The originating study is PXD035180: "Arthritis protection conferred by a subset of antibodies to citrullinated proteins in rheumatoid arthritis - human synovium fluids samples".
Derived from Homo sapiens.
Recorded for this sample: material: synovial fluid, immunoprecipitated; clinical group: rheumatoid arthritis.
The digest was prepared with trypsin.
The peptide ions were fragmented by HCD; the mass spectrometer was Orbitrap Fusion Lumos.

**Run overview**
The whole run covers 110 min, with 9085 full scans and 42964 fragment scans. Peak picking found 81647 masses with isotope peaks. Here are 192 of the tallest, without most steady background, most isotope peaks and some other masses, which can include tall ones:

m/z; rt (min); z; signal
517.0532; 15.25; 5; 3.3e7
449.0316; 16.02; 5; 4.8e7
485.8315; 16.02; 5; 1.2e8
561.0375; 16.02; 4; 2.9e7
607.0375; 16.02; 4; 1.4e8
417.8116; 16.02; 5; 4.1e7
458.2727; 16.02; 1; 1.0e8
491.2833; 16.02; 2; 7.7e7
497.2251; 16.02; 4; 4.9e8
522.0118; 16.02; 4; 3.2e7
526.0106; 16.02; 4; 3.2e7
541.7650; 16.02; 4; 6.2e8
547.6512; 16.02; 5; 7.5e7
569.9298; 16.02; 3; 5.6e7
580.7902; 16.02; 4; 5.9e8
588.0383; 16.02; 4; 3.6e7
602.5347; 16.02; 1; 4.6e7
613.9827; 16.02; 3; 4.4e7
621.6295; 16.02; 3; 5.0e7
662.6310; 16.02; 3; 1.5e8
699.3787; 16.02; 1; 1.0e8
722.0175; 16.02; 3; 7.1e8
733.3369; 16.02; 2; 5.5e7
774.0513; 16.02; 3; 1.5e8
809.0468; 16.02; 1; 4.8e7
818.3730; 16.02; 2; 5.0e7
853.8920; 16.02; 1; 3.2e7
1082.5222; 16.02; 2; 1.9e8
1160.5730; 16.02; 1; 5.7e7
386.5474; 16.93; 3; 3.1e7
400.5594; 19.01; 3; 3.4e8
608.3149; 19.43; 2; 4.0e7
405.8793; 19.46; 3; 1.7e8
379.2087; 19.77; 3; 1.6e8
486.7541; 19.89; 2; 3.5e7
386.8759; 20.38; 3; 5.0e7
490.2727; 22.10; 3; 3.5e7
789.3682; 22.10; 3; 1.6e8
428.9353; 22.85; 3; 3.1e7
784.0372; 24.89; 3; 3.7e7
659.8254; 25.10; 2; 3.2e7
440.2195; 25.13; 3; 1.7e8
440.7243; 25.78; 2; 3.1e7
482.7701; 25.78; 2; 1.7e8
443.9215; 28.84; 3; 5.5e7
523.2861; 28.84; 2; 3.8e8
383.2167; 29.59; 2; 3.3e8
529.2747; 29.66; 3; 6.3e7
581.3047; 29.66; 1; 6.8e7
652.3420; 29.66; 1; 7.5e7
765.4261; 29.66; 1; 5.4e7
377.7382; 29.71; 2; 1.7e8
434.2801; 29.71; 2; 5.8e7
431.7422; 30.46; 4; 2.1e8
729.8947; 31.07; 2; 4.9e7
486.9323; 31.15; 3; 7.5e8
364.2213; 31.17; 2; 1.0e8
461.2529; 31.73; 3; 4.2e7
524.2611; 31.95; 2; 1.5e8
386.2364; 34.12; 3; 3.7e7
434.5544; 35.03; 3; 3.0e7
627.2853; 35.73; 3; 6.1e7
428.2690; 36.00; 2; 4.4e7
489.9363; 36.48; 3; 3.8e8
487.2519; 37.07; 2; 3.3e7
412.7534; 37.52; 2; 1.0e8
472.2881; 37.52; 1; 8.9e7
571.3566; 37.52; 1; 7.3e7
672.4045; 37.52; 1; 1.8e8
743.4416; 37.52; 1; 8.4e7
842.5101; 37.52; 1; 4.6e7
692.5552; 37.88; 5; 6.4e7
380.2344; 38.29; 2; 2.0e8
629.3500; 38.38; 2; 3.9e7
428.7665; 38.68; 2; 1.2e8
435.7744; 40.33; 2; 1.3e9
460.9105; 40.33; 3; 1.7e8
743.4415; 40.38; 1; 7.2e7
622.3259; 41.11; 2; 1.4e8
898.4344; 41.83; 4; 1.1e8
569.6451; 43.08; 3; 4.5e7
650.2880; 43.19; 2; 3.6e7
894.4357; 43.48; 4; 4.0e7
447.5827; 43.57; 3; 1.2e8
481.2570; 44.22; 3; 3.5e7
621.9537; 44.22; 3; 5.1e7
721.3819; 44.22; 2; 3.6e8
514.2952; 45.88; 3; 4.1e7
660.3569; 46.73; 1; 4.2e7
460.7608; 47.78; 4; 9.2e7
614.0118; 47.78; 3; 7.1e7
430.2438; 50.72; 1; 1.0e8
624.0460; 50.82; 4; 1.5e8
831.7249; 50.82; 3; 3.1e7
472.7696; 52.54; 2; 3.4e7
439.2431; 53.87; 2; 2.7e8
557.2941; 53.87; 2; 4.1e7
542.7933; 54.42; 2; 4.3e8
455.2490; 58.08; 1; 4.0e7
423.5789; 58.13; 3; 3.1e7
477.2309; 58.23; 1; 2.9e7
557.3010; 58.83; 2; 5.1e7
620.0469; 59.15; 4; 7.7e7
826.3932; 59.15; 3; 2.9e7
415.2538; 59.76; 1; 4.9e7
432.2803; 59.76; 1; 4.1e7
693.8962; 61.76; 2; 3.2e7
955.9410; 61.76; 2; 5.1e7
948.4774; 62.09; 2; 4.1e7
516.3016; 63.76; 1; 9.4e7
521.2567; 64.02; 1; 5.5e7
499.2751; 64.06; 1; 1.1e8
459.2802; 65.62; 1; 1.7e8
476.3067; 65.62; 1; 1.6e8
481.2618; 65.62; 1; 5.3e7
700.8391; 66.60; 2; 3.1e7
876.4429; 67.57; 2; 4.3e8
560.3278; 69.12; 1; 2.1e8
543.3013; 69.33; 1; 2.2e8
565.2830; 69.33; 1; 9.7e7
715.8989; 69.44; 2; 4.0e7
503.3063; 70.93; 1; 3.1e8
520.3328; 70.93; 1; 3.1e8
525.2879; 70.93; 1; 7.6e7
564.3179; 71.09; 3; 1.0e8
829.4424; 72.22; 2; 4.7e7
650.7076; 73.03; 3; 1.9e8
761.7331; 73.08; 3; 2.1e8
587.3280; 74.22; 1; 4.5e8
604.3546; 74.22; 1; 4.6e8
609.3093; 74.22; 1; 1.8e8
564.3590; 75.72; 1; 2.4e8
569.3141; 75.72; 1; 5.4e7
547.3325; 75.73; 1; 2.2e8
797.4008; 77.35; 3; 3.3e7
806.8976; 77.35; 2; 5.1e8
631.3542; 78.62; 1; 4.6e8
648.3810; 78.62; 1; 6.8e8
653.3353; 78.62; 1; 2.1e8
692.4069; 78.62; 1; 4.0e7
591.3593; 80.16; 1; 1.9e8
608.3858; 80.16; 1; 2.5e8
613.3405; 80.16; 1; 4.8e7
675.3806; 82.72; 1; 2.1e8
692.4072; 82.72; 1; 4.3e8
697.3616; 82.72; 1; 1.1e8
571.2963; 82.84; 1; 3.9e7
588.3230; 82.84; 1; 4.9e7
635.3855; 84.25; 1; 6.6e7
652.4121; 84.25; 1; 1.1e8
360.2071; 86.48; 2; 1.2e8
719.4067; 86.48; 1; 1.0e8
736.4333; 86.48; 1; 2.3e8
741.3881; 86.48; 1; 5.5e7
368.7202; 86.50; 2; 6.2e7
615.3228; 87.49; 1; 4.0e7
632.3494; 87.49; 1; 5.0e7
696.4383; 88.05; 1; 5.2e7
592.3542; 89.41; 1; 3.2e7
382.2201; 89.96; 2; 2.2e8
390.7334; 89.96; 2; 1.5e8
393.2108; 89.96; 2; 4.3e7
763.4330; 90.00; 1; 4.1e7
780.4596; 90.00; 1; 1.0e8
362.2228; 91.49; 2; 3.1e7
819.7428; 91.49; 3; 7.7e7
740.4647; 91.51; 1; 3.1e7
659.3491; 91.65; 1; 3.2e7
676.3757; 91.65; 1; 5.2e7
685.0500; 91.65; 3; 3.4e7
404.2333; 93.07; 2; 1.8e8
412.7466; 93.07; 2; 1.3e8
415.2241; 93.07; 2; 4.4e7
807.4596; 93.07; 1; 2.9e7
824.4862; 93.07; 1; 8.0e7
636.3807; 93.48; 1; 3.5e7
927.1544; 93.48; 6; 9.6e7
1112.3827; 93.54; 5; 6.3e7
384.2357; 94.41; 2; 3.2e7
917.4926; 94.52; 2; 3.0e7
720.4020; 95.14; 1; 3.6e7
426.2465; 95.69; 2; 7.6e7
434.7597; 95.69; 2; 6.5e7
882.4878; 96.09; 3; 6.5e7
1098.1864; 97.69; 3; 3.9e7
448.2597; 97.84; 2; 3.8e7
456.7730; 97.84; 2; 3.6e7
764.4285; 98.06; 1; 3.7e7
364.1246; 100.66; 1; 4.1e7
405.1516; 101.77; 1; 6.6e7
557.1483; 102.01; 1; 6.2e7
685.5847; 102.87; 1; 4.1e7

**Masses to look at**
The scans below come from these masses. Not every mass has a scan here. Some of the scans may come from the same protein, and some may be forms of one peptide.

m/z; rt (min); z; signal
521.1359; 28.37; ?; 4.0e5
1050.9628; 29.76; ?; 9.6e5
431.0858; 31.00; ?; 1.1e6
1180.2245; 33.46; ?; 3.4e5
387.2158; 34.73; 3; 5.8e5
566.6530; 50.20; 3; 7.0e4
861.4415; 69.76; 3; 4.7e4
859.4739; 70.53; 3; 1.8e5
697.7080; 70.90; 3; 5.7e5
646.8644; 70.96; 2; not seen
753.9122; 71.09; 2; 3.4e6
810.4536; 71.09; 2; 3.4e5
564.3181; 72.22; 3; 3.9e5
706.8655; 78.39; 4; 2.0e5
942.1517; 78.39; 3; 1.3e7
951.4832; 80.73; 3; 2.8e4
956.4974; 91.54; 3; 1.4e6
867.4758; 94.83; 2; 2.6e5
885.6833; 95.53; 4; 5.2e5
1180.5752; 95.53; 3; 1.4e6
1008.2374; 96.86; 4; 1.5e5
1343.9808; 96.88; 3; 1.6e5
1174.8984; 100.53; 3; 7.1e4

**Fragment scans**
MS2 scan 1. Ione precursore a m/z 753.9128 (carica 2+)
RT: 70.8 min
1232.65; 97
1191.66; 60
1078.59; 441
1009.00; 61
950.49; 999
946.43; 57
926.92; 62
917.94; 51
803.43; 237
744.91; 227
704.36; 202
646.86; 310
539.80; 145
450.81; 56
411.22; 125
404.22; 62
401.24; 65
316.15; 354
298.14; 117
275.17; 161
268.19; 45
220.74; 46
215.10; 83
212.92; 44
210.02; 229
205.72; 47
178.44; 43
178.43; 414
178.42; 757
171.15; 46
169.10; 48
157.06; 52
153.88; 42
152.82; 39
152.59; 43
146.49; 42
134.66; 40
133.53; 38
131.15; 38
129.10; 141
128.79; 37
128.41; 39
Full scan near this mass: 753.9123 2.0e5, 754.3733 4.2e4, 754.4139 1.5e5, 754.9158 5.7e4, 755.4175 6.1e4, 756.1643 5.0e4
Candidate sequences:
* VDTLKFVTQAEGAK, very strong
Protein: Apolipoprotein B-100 (APOB, P04114)
Peak identities: y1-H2O = 129.10 | b2 = 215.10 | y3 = 275.17 | b3-H2O = 298.14 | b3 = 316.15 | y4 = 404.22 | b4-H2O = 411.22 | y10++ = 539.80 | y12++ = 646.86 | y7 = 704.36 | prec-H2O++ = 744.91 | y8 = 803.43 | y9 = 950.49 | y10 = 1078.59 | b11 = 1232.65

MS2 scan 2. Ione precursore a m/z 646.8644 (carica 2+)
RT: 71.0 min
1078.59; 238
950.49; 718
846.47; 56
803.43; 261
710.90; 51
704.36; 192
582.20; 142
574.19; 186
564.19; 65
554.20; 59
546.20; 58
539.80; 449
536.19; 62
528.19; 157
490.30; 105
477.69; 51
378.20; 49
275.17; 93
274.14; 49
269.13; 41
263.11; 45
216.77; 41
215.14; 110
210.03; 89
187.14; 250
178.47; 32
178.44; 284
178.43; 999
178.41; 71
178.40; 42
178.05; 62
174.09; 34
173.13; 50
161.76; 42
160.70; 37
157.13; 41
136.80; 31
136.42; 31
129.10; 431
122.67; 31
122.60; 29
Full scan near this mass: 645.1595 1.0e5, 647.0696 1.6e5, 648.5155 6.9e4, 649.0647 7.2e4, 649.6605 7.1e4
Relative to scan 1, the neutral mass is about 214.10 Da lighter. Recurring here: scan 1's y3, y7, y8, y9, y10 and y10++.
Candidate sequences:
* TLKFVTQAEGAK, strong
Protein: Apolipoprotein B-100 (APOB, P04114)
Peak identities: y1-H2O = 129.10 | a2 = 187.14 | b2 = 215.14 | y3 = 275.17 | b4 = 490.30 | y10++ = 539.80 | y7 = 704.36 | y8 = 803.43 | y9 = 950.49 | y10 = 1078.59

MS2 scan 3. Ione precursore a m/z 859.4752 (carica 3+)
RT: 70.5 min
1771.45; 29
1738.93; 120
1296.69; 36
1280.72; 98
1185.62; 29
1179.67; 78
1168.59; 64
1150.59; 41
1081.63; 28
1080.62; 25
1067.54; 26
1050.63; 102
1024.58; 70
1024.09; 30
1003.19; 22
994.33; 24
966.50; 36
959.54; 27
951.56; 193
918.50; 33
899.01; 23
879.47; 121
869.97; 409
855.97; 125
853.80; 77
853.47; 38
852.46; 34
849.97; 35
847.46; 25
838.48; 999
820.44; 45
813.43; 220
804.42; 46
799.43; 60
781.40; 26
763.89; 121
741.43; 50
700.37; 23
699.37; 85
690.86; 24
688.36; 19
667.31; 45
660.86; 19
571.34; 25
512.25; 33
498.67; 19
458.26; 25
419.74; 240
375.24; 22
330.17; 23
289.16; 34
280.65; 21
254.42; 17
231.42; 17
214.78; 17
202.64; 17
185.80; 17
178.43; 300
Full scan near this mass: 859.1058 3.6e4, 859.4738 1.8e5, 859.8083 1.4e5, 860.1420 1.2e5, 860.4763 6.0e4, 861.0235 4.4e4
Candidate sequences:
* SGGNTLHLVSTTKTEVIPPLIENR, very strong
Protein: Apolipoprotein B-100 (APOB, P04114)
Peak identities: y2 = 289.16 | internal TEV = 330.17 | y7++ = 419.74 | internal KTEV = 458.26 | b6-H2O = 512.25 | b7 = 667.31 | b14-NH3++ = 690.86 | b14++ = 699.37 | y6 = 741.43 | b15++ = 763.89 | b16-H2O++ = 804.42 | b16++ = 813.43 | y7 = 838.48 | prec-H2O+++ = 853.47 | prec-NH3+++ = 853.80 | b17++ = 869.97 | b9 = 879.47 | y16++ = 899.01 | b18++ = 918.50 | y8 = 951.56 | b10 = 966.50 | y18++ = 1024.09 | y18++ isotope = 1024.58 | y9 = 1050.63 | b11 = 1067.54 | y19++ = 1080.62 | b12-H2O = 1150.59 | b12 = 1168.59 | y10 = 1179.67 | y11 = 1280.72 | b13 = 1296.69 | b17 = 1738.93

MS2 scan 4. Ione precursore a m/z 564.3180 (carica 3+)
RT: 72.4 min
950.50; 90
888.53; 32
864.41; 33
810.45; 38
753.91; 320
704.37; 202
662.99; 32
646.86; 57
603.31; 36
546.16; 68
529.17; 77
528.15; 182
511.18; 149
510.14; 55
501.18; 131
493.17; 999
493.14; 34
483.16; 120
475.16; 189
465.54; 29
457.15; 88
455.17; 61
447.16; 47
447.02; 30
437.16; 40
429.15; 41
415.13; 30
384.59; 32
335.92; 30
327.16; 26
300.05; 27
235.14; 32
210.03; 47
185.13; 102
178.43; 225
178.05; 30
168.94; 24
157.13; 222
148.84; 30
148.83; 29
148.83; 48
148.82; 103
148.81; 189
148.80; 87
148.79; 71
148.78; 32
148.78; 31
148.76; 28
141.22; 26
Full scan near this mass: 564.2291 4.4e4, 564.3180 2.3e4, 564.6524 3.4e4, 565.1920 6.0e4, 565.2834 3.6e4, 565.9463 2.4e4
Candidate sequences:
* ALVDTLKFVTQAEGAK, strong
Protein: Apolipoprotein B-100 (APOB, P04114)
Peak identities: a2 = 157.13 | b2 = 185.13 | y6 = 603.31 | y12++ = 646.86 | y13++ = 704.37 | y14++ = 753.91 | y15++ = 810.45 | b8 = 888.53 | y9 = 950.50

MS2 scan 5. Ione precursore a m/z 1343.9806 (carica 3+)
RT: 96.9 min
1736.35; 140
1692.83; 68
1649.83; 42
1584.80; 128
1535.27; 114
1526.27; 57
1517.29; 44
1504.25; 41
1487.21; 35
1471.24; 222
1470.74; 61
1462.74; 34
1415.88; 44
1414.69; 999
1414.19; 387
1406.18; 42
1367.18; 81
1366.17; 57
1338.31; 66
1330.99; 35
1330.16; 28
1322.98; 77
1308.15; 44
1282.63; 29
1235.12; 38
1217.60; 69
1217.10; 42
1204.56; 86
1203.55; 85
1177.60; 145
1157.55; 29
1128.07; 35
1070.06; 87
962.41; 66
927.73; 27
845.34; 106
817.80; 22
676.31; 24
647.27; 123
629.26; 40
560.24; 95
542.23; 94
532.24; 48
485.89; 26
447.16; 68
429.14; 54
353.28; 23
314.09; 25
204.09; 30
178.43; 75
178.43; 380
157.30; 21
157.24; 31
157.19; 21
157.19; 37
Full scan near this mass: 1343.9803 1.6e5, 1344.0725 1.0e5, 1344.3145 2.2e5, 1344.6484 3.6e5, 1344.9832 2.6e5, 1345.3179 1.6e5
Candidate sequences:
* [-17.0265]-QSM[+15.9949]TLSSEVQIPDFDVDLGTILRVNDESTEGKTSYR, strong
Protein: Apolipoprotein B-100 (APOB, P04114)
Peak identities: b4-H2O = 429.14 | b4 = 447.16 | a5 = 532.24 | b5-H2O = 542.23 | b5 = 560.24 | b6-H2O = 629.26 | b6 = 647.27 | b8-H2O = 845.34 | b9 = 962.41 | y19++ = 1070.06 | y10 = 1157.55 | b11 = 1203.55 | b11 isotope = 1204.56 | y23++ = 1308.15 | prec-NH3+++ = 1338.31 | y25++ = 1414.19 | y25++ isotope = 1414.69 | y26++ = 1470.74 | y27-NH3++ = 1526.27

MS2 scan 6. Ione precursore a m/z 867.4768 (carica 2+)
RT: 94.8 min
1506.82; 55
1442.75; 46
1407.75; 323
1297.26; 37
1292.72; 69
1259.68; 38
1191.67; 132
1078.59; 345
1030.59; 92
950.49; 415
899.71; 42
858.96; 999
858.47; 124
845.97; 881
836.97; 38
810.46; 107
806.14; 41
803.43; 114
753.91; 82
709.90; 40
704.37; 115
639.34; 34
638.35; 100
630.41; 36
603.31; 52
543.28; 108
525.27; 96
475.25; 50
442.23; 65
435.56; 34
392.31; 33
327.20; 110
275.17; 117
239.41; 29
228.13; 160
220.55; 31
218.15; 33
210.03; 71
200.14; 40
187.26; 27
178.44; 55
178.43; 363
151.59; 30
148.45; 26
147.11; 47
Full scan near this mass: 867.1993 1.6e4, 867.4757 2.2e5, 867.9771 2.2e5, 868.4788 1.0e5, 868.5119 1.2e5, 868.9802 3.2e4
Compared with scan 4, the neutral mass is about 43.01 Da heavier. The peaks in common include that scan's y6, y9, y14++ and y15++. Moved by the same mass: scan 4's b2 to 228.13.
Candidate sequences:
* [+43.0058]-ALVDTLKFVTQAEGAK, strong
Protein: Apolipoprotein B-100 (APOB, P04114)
Peak identities: y1 = 147.11 | a2 = 200.14 | y2 = 218.15 | b2 = 228.13 | y3 = 275.17 | b3 = 327.20 | b4 = 442.23 | y5 = 475.25 | b5-H2O = 525.27 | b5 = 543.28 | y6 = 603.31 | b6-H2O = 638.35 | y14++ = 753.91 | y8 = 803.43 | y15++ = 810.46 | prec-H2O++ = 858.47 | prec-NH3++ = 858.96 | y9 = 950.49 | b9 = 1030.59 | y10 = 1078.59 | y11 = 1191.67 | y12 = 1292.72 | y13 = 1407.75 | b13-NH3 = 1442.75 | y14 = 1506.82

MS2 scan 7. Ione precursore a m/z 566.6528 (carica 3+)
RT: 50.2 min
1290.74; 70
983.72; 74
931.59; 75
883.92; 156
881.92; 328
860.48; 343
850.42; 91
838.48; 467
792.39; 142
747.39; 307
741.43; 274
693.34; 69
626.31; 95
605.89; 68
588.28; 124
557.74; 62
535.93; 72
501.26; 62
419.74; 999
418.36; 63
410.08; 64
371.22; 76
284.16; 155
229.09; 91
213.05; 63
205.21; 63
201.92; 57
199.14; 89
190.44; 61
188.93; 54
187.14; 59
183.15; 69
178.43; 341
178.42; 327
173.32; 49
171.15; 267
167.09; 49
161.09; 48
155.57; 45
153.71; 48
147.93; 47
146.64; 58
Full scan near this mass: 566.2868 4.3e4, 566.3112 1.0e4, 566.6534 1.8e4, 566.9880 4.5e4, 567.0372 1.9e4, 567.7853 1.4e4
Relative to scan 3, the neutral mass is about 878.47 Da lighter. The peaks in common include scan 3's y6, y7 and y7++. Shifted by that mass: that scan's b17 to 860.48 (b8 here).
Candidate sequences:
* STTKTEVIPPLIENR, weak
Protein: Apolipoprotein B-100 (APOB, P04114), if the peptide is right
Peak identities: a2 = 161.09 | y6++ = 371.22 | y7++ = 419.74 | y6 = 741.43 | b7 = 747.39 | y7 = 838.48 | b8 = 860.48

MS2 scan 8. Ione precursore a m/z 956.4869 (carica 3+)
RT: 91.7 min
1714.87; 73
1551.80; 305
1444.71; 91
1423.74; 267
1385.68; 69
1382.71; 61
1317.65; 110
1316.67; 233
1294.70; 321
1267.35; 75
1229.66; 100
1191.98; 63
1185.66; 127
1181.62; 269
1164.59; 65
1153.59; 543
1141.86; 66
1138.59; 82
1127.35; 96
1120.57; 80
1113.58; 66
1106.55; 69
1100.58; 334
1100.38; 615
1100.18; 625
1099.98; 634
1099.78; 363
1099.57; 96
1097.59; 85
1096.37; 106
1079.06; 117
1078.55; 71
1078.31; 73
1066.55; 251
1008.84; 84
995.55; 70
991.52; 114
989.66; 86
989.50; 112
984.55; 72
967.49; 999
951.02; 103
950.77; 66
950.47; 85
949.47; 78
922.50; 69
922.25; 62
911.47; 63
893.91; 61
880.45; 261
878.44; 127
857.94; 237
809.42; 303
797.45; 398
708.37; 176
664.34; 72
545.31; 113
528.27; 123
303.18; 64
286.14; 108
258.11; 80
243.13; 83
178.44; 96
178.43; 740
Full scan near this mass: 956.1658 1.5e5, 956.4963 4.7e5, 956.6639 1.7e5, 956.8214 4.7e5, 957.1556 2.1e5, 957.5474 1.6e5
Candidate sequences:
* [+43.0058]-LELELRPTGEIEQYSVSATYELQR, moderate
Protein: Apolipoprotein B-100 (APOB, P04114), if the peptide is right
Peak identities: internal EL = 243.13 | internal EQ = 258.11 | b2 = 286.14 | y2 = 303.18 | b4 = 528.27 | y4 = 545.31 | y5 = 708.37 | b6 = 797.45 | y6 = 809.42 | b14++ = 857.94 | y7 = 880.45 | y8-H2O = 949.47 | y8-H2O isotope = 950.47 | y8 = 967.49 | b8 = 995.55 | y9 = 1066.55 | y10 = 1153.59 | b10-NH3 = 1164.59 | b10 = 1181.62 | b11 = 1294.70 | b12 = 1423.74 | y12 = 1444.71 | b13 = 1551.80 | b14 = 1714.87

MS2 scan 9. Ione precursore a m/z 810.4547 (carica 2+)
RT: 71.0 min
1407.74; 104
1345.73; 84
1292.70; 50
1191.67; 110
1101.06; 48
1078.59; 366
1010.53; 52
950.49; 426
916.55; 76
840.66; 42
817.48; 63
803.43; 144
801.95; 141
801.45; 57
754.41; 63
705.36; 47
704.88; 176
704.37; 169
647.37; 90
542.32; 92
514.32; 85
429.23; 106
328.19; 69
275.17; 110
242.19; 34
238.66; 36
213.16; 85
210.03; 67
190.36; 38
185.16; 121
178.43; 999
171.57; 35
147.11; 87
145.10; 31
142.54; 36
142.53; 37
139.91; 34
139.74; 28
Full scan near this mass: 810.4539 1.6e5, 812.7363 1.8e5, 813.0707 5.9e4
Compared with scan 1, the neutral mass is about 113.08 Da heavier. The two peak together, so the shorter may have broken off the longer in the ion source. Shared peaks include scan 1's y3, y8, y9 and y10. Shifted by that mass: scan 1's b2 to 328.19 (b3 here), b3 to 429.23 (b4 here), b11 to 1345.73 (b12 here).
Candidate sequences:
* LVDTLKFVTQAEGAK, very strong
Protein: Apolipoprotein B-100 (APOB, P04114)
Peak identities: y1 = 147.11 | a2 = 185.16 | b2 = 213.16 | internal LK = 242.19 | y3 = 275.17 | b3 = 328.19 | b4 = 429.23 | a5 = 514.32 | b5 = 542.32 | prec-H2O++ = 801.45 | y8 = 803.43 | b7 = 817.48 | b8 = 916.55 | y9 = 950.49 | y10 = 1078.59 | y11 = 1191.67 | b12 = 1345.73 | y13 = 1407.74

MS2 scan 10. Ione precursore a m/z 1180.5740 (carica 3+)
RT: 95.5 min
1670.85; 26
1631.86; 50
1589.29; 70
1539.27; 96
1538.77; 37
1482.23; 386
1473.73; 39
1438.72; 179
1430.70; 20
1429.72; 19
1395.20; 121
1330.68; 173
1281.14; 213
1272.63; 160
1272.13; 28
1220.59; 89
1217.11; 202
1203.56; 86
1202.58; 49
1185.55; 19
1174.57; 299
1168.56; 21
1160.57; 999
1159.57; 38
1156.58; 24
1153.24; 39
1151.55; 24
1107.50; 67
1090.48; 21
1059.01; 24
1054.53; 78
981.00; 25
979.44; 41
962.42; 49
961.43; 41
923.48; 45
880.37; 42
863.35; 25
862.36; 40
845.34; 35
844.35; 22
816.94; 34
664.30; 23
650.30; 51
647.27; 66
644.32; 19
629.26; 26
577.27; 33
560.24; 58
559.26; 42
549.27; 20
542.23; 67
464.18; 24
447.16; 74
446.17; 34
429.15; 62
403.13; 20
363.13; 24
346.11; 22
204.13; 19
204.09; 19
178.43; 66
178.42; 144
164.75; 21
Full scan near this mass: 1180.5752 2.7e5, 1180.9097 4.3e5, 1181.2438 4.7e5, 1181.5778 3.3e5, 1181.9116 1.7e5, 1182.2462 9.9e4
Candidate sequences:
* QSM[+15.9949]TLSSEVQIPDFDVDLGTILRVNDESTEGK, strong
Protein: Apolipoprotein B-100 (APOB, P04114)
Peak identities: y2 = 204.13 | b3-NH3 = 346.11 | b3 = 363.13 | b4-H2O = 446.17 | b4-NH3 = 447.16 | b4 = 464.18 | a5 = 549.27 | b5-H2O = 559.26 | b5-NH3 = 560.24 | b5 = 577.27 | b6-NH3 = 647.27 | y6 = 650.30 | b6 = 664.30 | b8-H2O = 862.36 | b8-NH3 = 863.35 | b8 = 880.37 | y17++ = 923.48 | b9-H2O = 961.43 | b9-NH3 = 962.42 | b9 = 979.44 | y18++ = 981.00 | y19++ = 1054.53 | b10-NH3 = 1090.48 | b10 = 1107.50 | y21++ = 1160.57 | prec-H2O+++ = 1174.57 | b11-H2O = 1202.58 | b11-NH3 = 1203.56 | y22++ = 1217.11 | b11 = 1220.59 | y23-H2O++ = 1272.13 | b23-H2O++ = 1272.63 | y23++ = 1281.14 | y24++ = 1330.68 | y25++ = 1395.20 | y26-H2O++ = 1429.72 | y26++ = 1438.72 | y27-NH3++ = 1473.73 | y27++ = 1482.23 | y28++ = 1538.77 | y28++ isotope = 1539.27 | y29++ = 1589.29 | y15 = 1631.86

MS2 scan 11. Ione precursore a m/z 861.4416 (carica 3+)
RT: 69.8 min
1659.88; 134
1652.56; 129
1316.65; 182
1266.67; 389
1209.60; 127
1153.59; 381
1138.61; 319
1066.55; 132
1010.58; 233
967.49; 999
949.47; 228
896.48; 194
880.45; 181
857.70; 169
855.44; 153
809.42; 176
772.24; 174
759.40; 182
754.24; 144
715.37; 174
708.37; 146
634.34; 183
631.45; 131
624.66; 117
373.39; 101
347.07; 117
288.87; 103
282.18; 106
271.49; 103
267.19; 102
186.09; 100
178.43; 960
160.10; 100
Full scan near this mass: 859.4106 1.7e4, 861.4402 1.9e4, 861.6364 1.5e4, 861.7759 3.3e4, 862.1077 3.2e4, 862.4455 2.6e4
Candidate sequences:
* LELRPTGEIEQYSVSATYELQR, strong
Protein: Apolipoprotein B-100 (APOB, P04114)
Peak identities: y5 = 708.37 | b12++ = 715.37 | y6 = 809.42 | prec-H2O+++ = 855.44 | y7 = 880.45 | b8 = 896.48 | y8-H2O = 949.47 | y8 = 967.49 | y9 = 1066.55 | b10 = 1138.61 | y10 = 1153.59 | b11 = 1266.67 | y11 = 1316.65

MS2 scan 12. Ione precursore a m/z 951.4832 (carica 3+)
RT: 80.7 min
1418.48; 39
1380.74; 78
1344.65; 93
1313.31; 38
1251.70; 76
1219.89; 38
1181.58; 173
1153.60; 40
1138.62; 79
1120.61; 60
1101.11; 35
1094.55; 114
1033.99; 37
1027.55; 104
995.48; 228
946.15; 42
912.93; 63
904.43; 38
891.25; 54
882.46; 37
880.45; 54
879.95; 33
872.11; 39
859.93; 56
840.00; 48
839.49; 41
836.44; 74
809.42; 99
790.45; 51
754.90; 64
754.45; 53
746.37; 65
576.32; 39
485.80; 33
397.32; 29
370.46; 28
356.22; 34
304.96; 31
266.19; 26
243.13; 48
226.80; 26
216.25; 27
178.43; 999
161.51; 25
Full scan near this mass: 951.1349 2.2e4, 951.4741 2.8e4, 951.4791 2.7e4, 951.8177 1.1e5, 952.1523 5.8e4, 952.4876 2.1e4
Candidate sequences:
* LELELRPTGEIEQYSVS[+27.9949]ATYELQR, strong
Protein: Apolipoprotein B-100 (APOB, P04114)
Peak identities: b2 = 243.13 | b3 = 356.22 | b6 = 754.45 | b13++ = 754.90 | y6 = 809.42 | b14++ = 836.44 | b15++ = 879.95 | y7 = 880.45 | y8 = 995.48 | y9 = 1094.55 | b10-H2O = 1120.61 | b10 = 1138.62 | y10 = 1181.58 | b11 = 1251.70 | y11 = 1344.65 | b12 = 1380.74

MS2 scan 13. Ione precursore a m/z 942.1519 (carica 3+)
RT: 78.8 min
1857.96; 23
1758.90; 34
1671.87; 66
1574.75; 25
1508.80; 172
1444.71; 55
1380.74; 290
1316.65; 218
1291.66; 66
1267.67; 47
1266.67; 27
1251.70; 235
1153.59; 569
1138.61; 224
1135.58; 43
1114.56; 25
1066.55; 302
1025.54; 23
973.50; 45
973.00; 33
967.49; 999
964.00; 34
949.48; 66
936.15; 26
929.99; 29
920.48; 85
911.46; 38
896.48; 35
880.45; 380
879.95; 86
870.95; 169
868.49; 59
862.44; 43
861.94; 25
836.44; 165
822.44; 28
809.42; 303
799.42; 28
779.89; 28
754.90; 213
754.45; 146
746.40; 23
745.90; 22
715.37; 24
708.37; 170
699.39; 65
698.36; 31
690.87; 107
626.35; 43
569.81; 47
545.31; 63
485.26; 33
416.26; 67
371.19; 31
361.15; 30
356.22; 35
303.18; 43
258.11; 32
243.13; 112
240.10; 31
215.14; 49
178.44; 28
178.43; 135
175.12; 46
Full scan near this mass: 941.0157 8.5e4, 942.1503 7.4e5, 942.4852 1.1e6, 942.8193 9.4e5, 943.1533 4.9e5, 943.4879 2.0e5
Against scan 12, this peptide measures about 27.99 Da lighter. Shared peaks include that scan's b10, b11, b12, b13++, b14++, b15++, y6 and y7. Moved by the same mass: scan 12's y8 to 967.49, y9 to 1066.55, y10 to 1153.59, y11 to 1316.65.
Candidate sequences:
* LELELRPTGEIEQYSVSATYELQR, very strong
Protein: Apolipoprotein B-100 (APOB, P04114)
Peak identities: y1 = 175.12 | a2 = 215.14 | internal EQ-H2O = 240.10 | b2 = 243.13 | internal EQ = 258.11 | y2 = 303.18 | b3 = 356.22 | internal IEQ = 371.19 | y3 = 416.26 | b4 = 485.26 | y4 = 545.31 | b10++ = 569.81 | b11++ = 626.35 | b12++ = 690.87 | y5 = 708.37 | b13-H2O++ = 745.90 | b13-NH3++ = 746.40 | b6 = 754.45 | b13++ = 754.90 | y6 = 809.42 | b14++ = 836.44 | y7-H2O = 862.44 | b15-H2O++ = 870.95 | b15++ = 879.95 | y7 = 880.45 | b16-H2O++ = 920.48 | prec-H2O+++ = 936.15 | y8-H2O = 949.48 | b17-H2O++ = 964.00 | y8 = 967.49 | b17++ = 973.00 | b17++ isotope = 973.50 | y9 = 1066.55 | y10-H2O = 1135.58 | b10 = 1138.61 | y10 = 1153.59 | b11 = 1251.70 | y22++ = 1291.66 | y11 = 1316.65 | b12 = 1380.74 | y12 = 1444.71 | b13 = 1508.80 | b14 = 1671.87 | b15 = 1758.90 | b16 = 1857.96

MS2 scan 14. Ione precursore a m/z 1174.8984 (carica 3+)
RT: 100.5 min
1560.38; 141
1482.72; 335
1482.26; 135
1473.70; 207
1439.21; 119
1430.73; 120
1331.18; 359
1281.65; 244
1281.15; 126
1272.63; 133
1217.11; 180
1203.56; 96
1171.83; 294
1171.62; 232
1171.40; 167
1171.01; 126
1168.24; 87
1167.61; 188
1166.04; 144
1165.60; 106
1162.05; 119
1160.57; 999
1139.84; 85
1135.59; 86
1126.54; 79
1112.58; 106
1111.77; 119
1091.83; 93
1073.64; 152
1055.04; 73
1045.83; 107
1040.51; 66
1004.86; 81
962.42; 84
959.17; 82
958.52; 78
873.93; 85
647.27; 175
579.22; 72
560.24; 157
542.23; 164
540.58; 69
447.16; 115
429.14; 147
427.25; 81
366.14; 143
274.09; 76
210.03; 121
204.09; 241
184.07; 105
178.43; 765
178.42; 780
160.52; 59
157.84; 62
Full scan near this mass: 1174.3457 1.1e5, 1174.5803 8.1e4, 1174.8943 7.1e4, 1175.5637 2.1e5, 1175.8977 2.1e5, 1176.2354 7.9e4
Compared with scan 10, this peptide measures about 17.03 Da lighter. Shared peaks include that scan's y21++, y22++, y23++ and y27++. Shifted by that mass: that scan's b4 to 447.16, b5 to 560.24, b6 to 647.27, b9 to 962.42, b11 to 1203.56.
Candidate sequences:
* [-17.0265]-QSM[+15.9949]TLSSEVQIPDFDVDLGTILRVNDESTEGK, weak
Protein: Apolipoprotein B-100 (APOB, P04114), if the peptide is right
Peak identities: b4-H2O = 429.14 | b4 = 447.16 | b5-H2O = 542.23 | b5 = 560.24 | b6 = 647.27 | b9 = 962.42 | y21++ = 1160.57 | b11 = 1203.56 | y22++ = 1217.11 | y23-NH3++ = 1272.63 | y23++ = 1281.15 | y23++ isotope = 1281.65 | y27-NH3++ = 1473.70 | y27++ = 1482.26

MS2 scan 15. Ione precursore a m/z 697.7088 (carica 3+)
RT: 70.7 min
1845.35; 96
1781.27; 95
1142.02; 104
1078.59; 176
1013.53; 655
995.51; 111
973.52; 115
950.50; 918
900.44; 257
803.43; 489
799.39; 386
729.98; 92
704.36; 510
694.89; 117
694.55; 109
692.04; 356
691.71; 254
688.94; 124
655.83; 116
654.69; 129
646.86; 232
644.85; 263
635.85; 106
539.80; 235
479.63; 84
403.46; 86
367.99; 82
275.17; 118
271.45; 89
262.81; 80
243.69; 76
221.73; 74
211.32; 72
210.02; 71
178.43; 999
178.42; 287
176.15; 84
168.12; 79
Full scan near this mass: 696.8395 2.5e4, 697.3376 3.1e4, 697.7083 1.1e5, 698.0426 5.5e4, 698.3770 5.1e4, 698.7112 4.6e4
Against scan 9, the neutral mass is about 471.21 Da heavier. Recurring here: scan 9's y3, y8, y9 and y10. Shifted by that mass: that scan's b3 to 799.39 (b7 here), b4 to 900.44 (b8 here), b5 to 1013.53 (b9 here).
Candidate sequences:
* EDRALVDTLKFVTQAEGAK, strong
Protein: Apolipoprotein B-100 (APOB, P04114)
Peak identities: y3 = 275.17 | y10++ = 539.80 | b11-H2O++ = 635.85 | b11++ = 644.85 | y12++ = 646.86 | y18+++ = 654.69 | prec-H2O+++ = 691.71 | prec-NH3+++ = 692.04 | y7 = 704.36 | b7 = 799.39 | y8 = 803.43 | b8 = 900.44 | y9 = 950.50 | b9-H2O = 995.51 | b9 = 1013.53 | y10 = 1078.59

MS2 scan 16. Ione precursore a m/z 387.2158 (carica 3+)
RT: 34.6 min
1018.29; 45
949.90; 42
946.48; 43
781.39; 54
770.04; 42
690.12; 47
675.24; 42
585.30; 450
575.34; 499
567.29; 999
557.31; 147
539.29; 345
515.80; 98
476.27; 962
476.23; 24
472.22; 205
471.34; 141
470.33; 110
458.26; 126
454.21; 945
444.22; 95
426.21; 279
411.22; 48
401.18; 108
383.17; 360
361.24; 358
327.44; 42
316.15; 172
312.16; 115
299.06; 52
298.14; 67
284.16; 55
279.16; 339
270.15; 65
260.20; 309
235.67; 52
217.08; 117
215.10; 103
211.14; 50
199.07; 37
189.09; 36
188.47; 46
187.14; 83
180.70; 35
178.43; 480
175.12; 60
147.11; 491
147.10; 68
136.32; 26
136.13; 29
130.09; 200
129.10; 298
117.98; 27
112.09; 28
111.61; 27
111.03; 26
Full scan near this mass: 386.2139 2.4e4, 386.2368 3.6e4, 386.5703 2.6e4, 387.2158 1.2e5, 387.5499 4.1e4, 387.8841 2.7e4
Candidate sequences:
* EDRALVDTLK, very strong
Protein: Apolipoprotein B-100 (APOB, P04114)
Peak identities: imm. R-NH3 = 112.09 | y1-H2O = 129.10 | y1-NH3 = 130.09 | y1 = 147.11 | internal VD = 215.10 | a2 = 217.08 | y2 = 260.20 | internal VDT-H2O = 298.14 | internal VDT = 316.15 | y3 = 361.24 | b3-H2O = 383.17 | b3 = 401.18 | a4 = 444.22 | b4-H2O = 454.21 | y4-H2O = 458.26 | b4 = 472.22 | y4 = 476.27 | y9++ = 515.80 | a5 = 557.31 | b5-H2O = 567.29 | y5 = 575.34 | b5 = 585.30 | b7-H2O = 781.39

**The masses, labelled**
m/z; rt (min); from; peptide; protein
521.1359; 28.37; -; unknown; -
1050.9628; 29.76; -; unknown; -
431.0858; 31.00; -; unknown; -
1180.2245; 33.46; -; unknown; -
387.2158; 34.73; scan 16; EDRALVDTLK; APOB
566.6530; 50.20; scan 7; STTKTEVIPPLIENR (uncertain); APOB, if the peptide is right
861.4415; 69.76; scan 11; LELRPTGEIEQYSVSATYELQR; APOB
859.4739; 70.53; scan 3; SGGNTLHLVSTTKTEVIPPLIENR; APOB
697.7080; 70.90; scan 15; EDRALVDTLKFVTQAEGAK; APOB
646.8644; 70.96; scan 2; TLKFVTQAEGAK; APOB
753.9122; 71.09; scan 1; VDTLKFVTQAEGAK; APOB
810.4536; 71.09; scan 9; LVDTLKFVTQAEGAK; APOB
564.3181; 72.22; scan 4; ALVDTLKFVTQAEGAK; APOB
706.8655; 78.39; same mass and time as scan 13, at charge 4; LELELRPTGEIEQYSVSATYELQR; APOB
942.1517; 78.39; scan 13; LELELRPTGEIEQYSVSATYELQR; APOB
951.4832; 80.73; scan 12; LELELRPTGEIEQYSVS[+27.9949]ATYELQR; APOB
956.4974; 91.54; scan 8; [+43.0058]-LELELRPTGEIEQYSVSATYELQR (uncertain); APOB, if the peptide is right
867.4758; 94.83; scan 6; [+43.0058]-ALVDTLKFVTQAEGAK; APOB
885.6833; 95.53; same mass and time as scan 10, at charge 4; QSM[+15.9949]TLSSEVQIPDFDVDLGTILRVNDESTEGK; APOB
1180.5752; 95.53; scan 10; QSM[+15.9949]TLSSEVQIPDFDVDLGTILRVNDESTEGK; APOB
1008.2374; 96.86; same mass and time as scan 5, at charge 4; [-17.0265]-QSM[+15.9949]TLSSEVQIPDFDVDLGTILRVNDESTEGKTSYR; APOB
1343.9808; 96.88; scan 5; [-17.0265]-QSM[+15.9949]TLSSEVQIPDFDVDLGTILRVNDESTEGKTSYR; APOB
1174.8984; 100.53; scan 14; [-17.0265]-QSM[+15.9949]TLSSEVQIPDFDVDLGTILRVNDESTEGK (uncertain); APOB, if the peptide is right

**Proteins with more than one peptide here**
- Scans 1, 2, 3, 4, 5, 6, 9, 10, 11, 12, 13, 15 and 16: 11 peptides of Apolipoprotein B-100 (APOB, P04114). These scans cover residues 937-960, 1001-1043 and 1056-1091 of its 4563 residues. Scans 7, 8 and 14 may belong here too.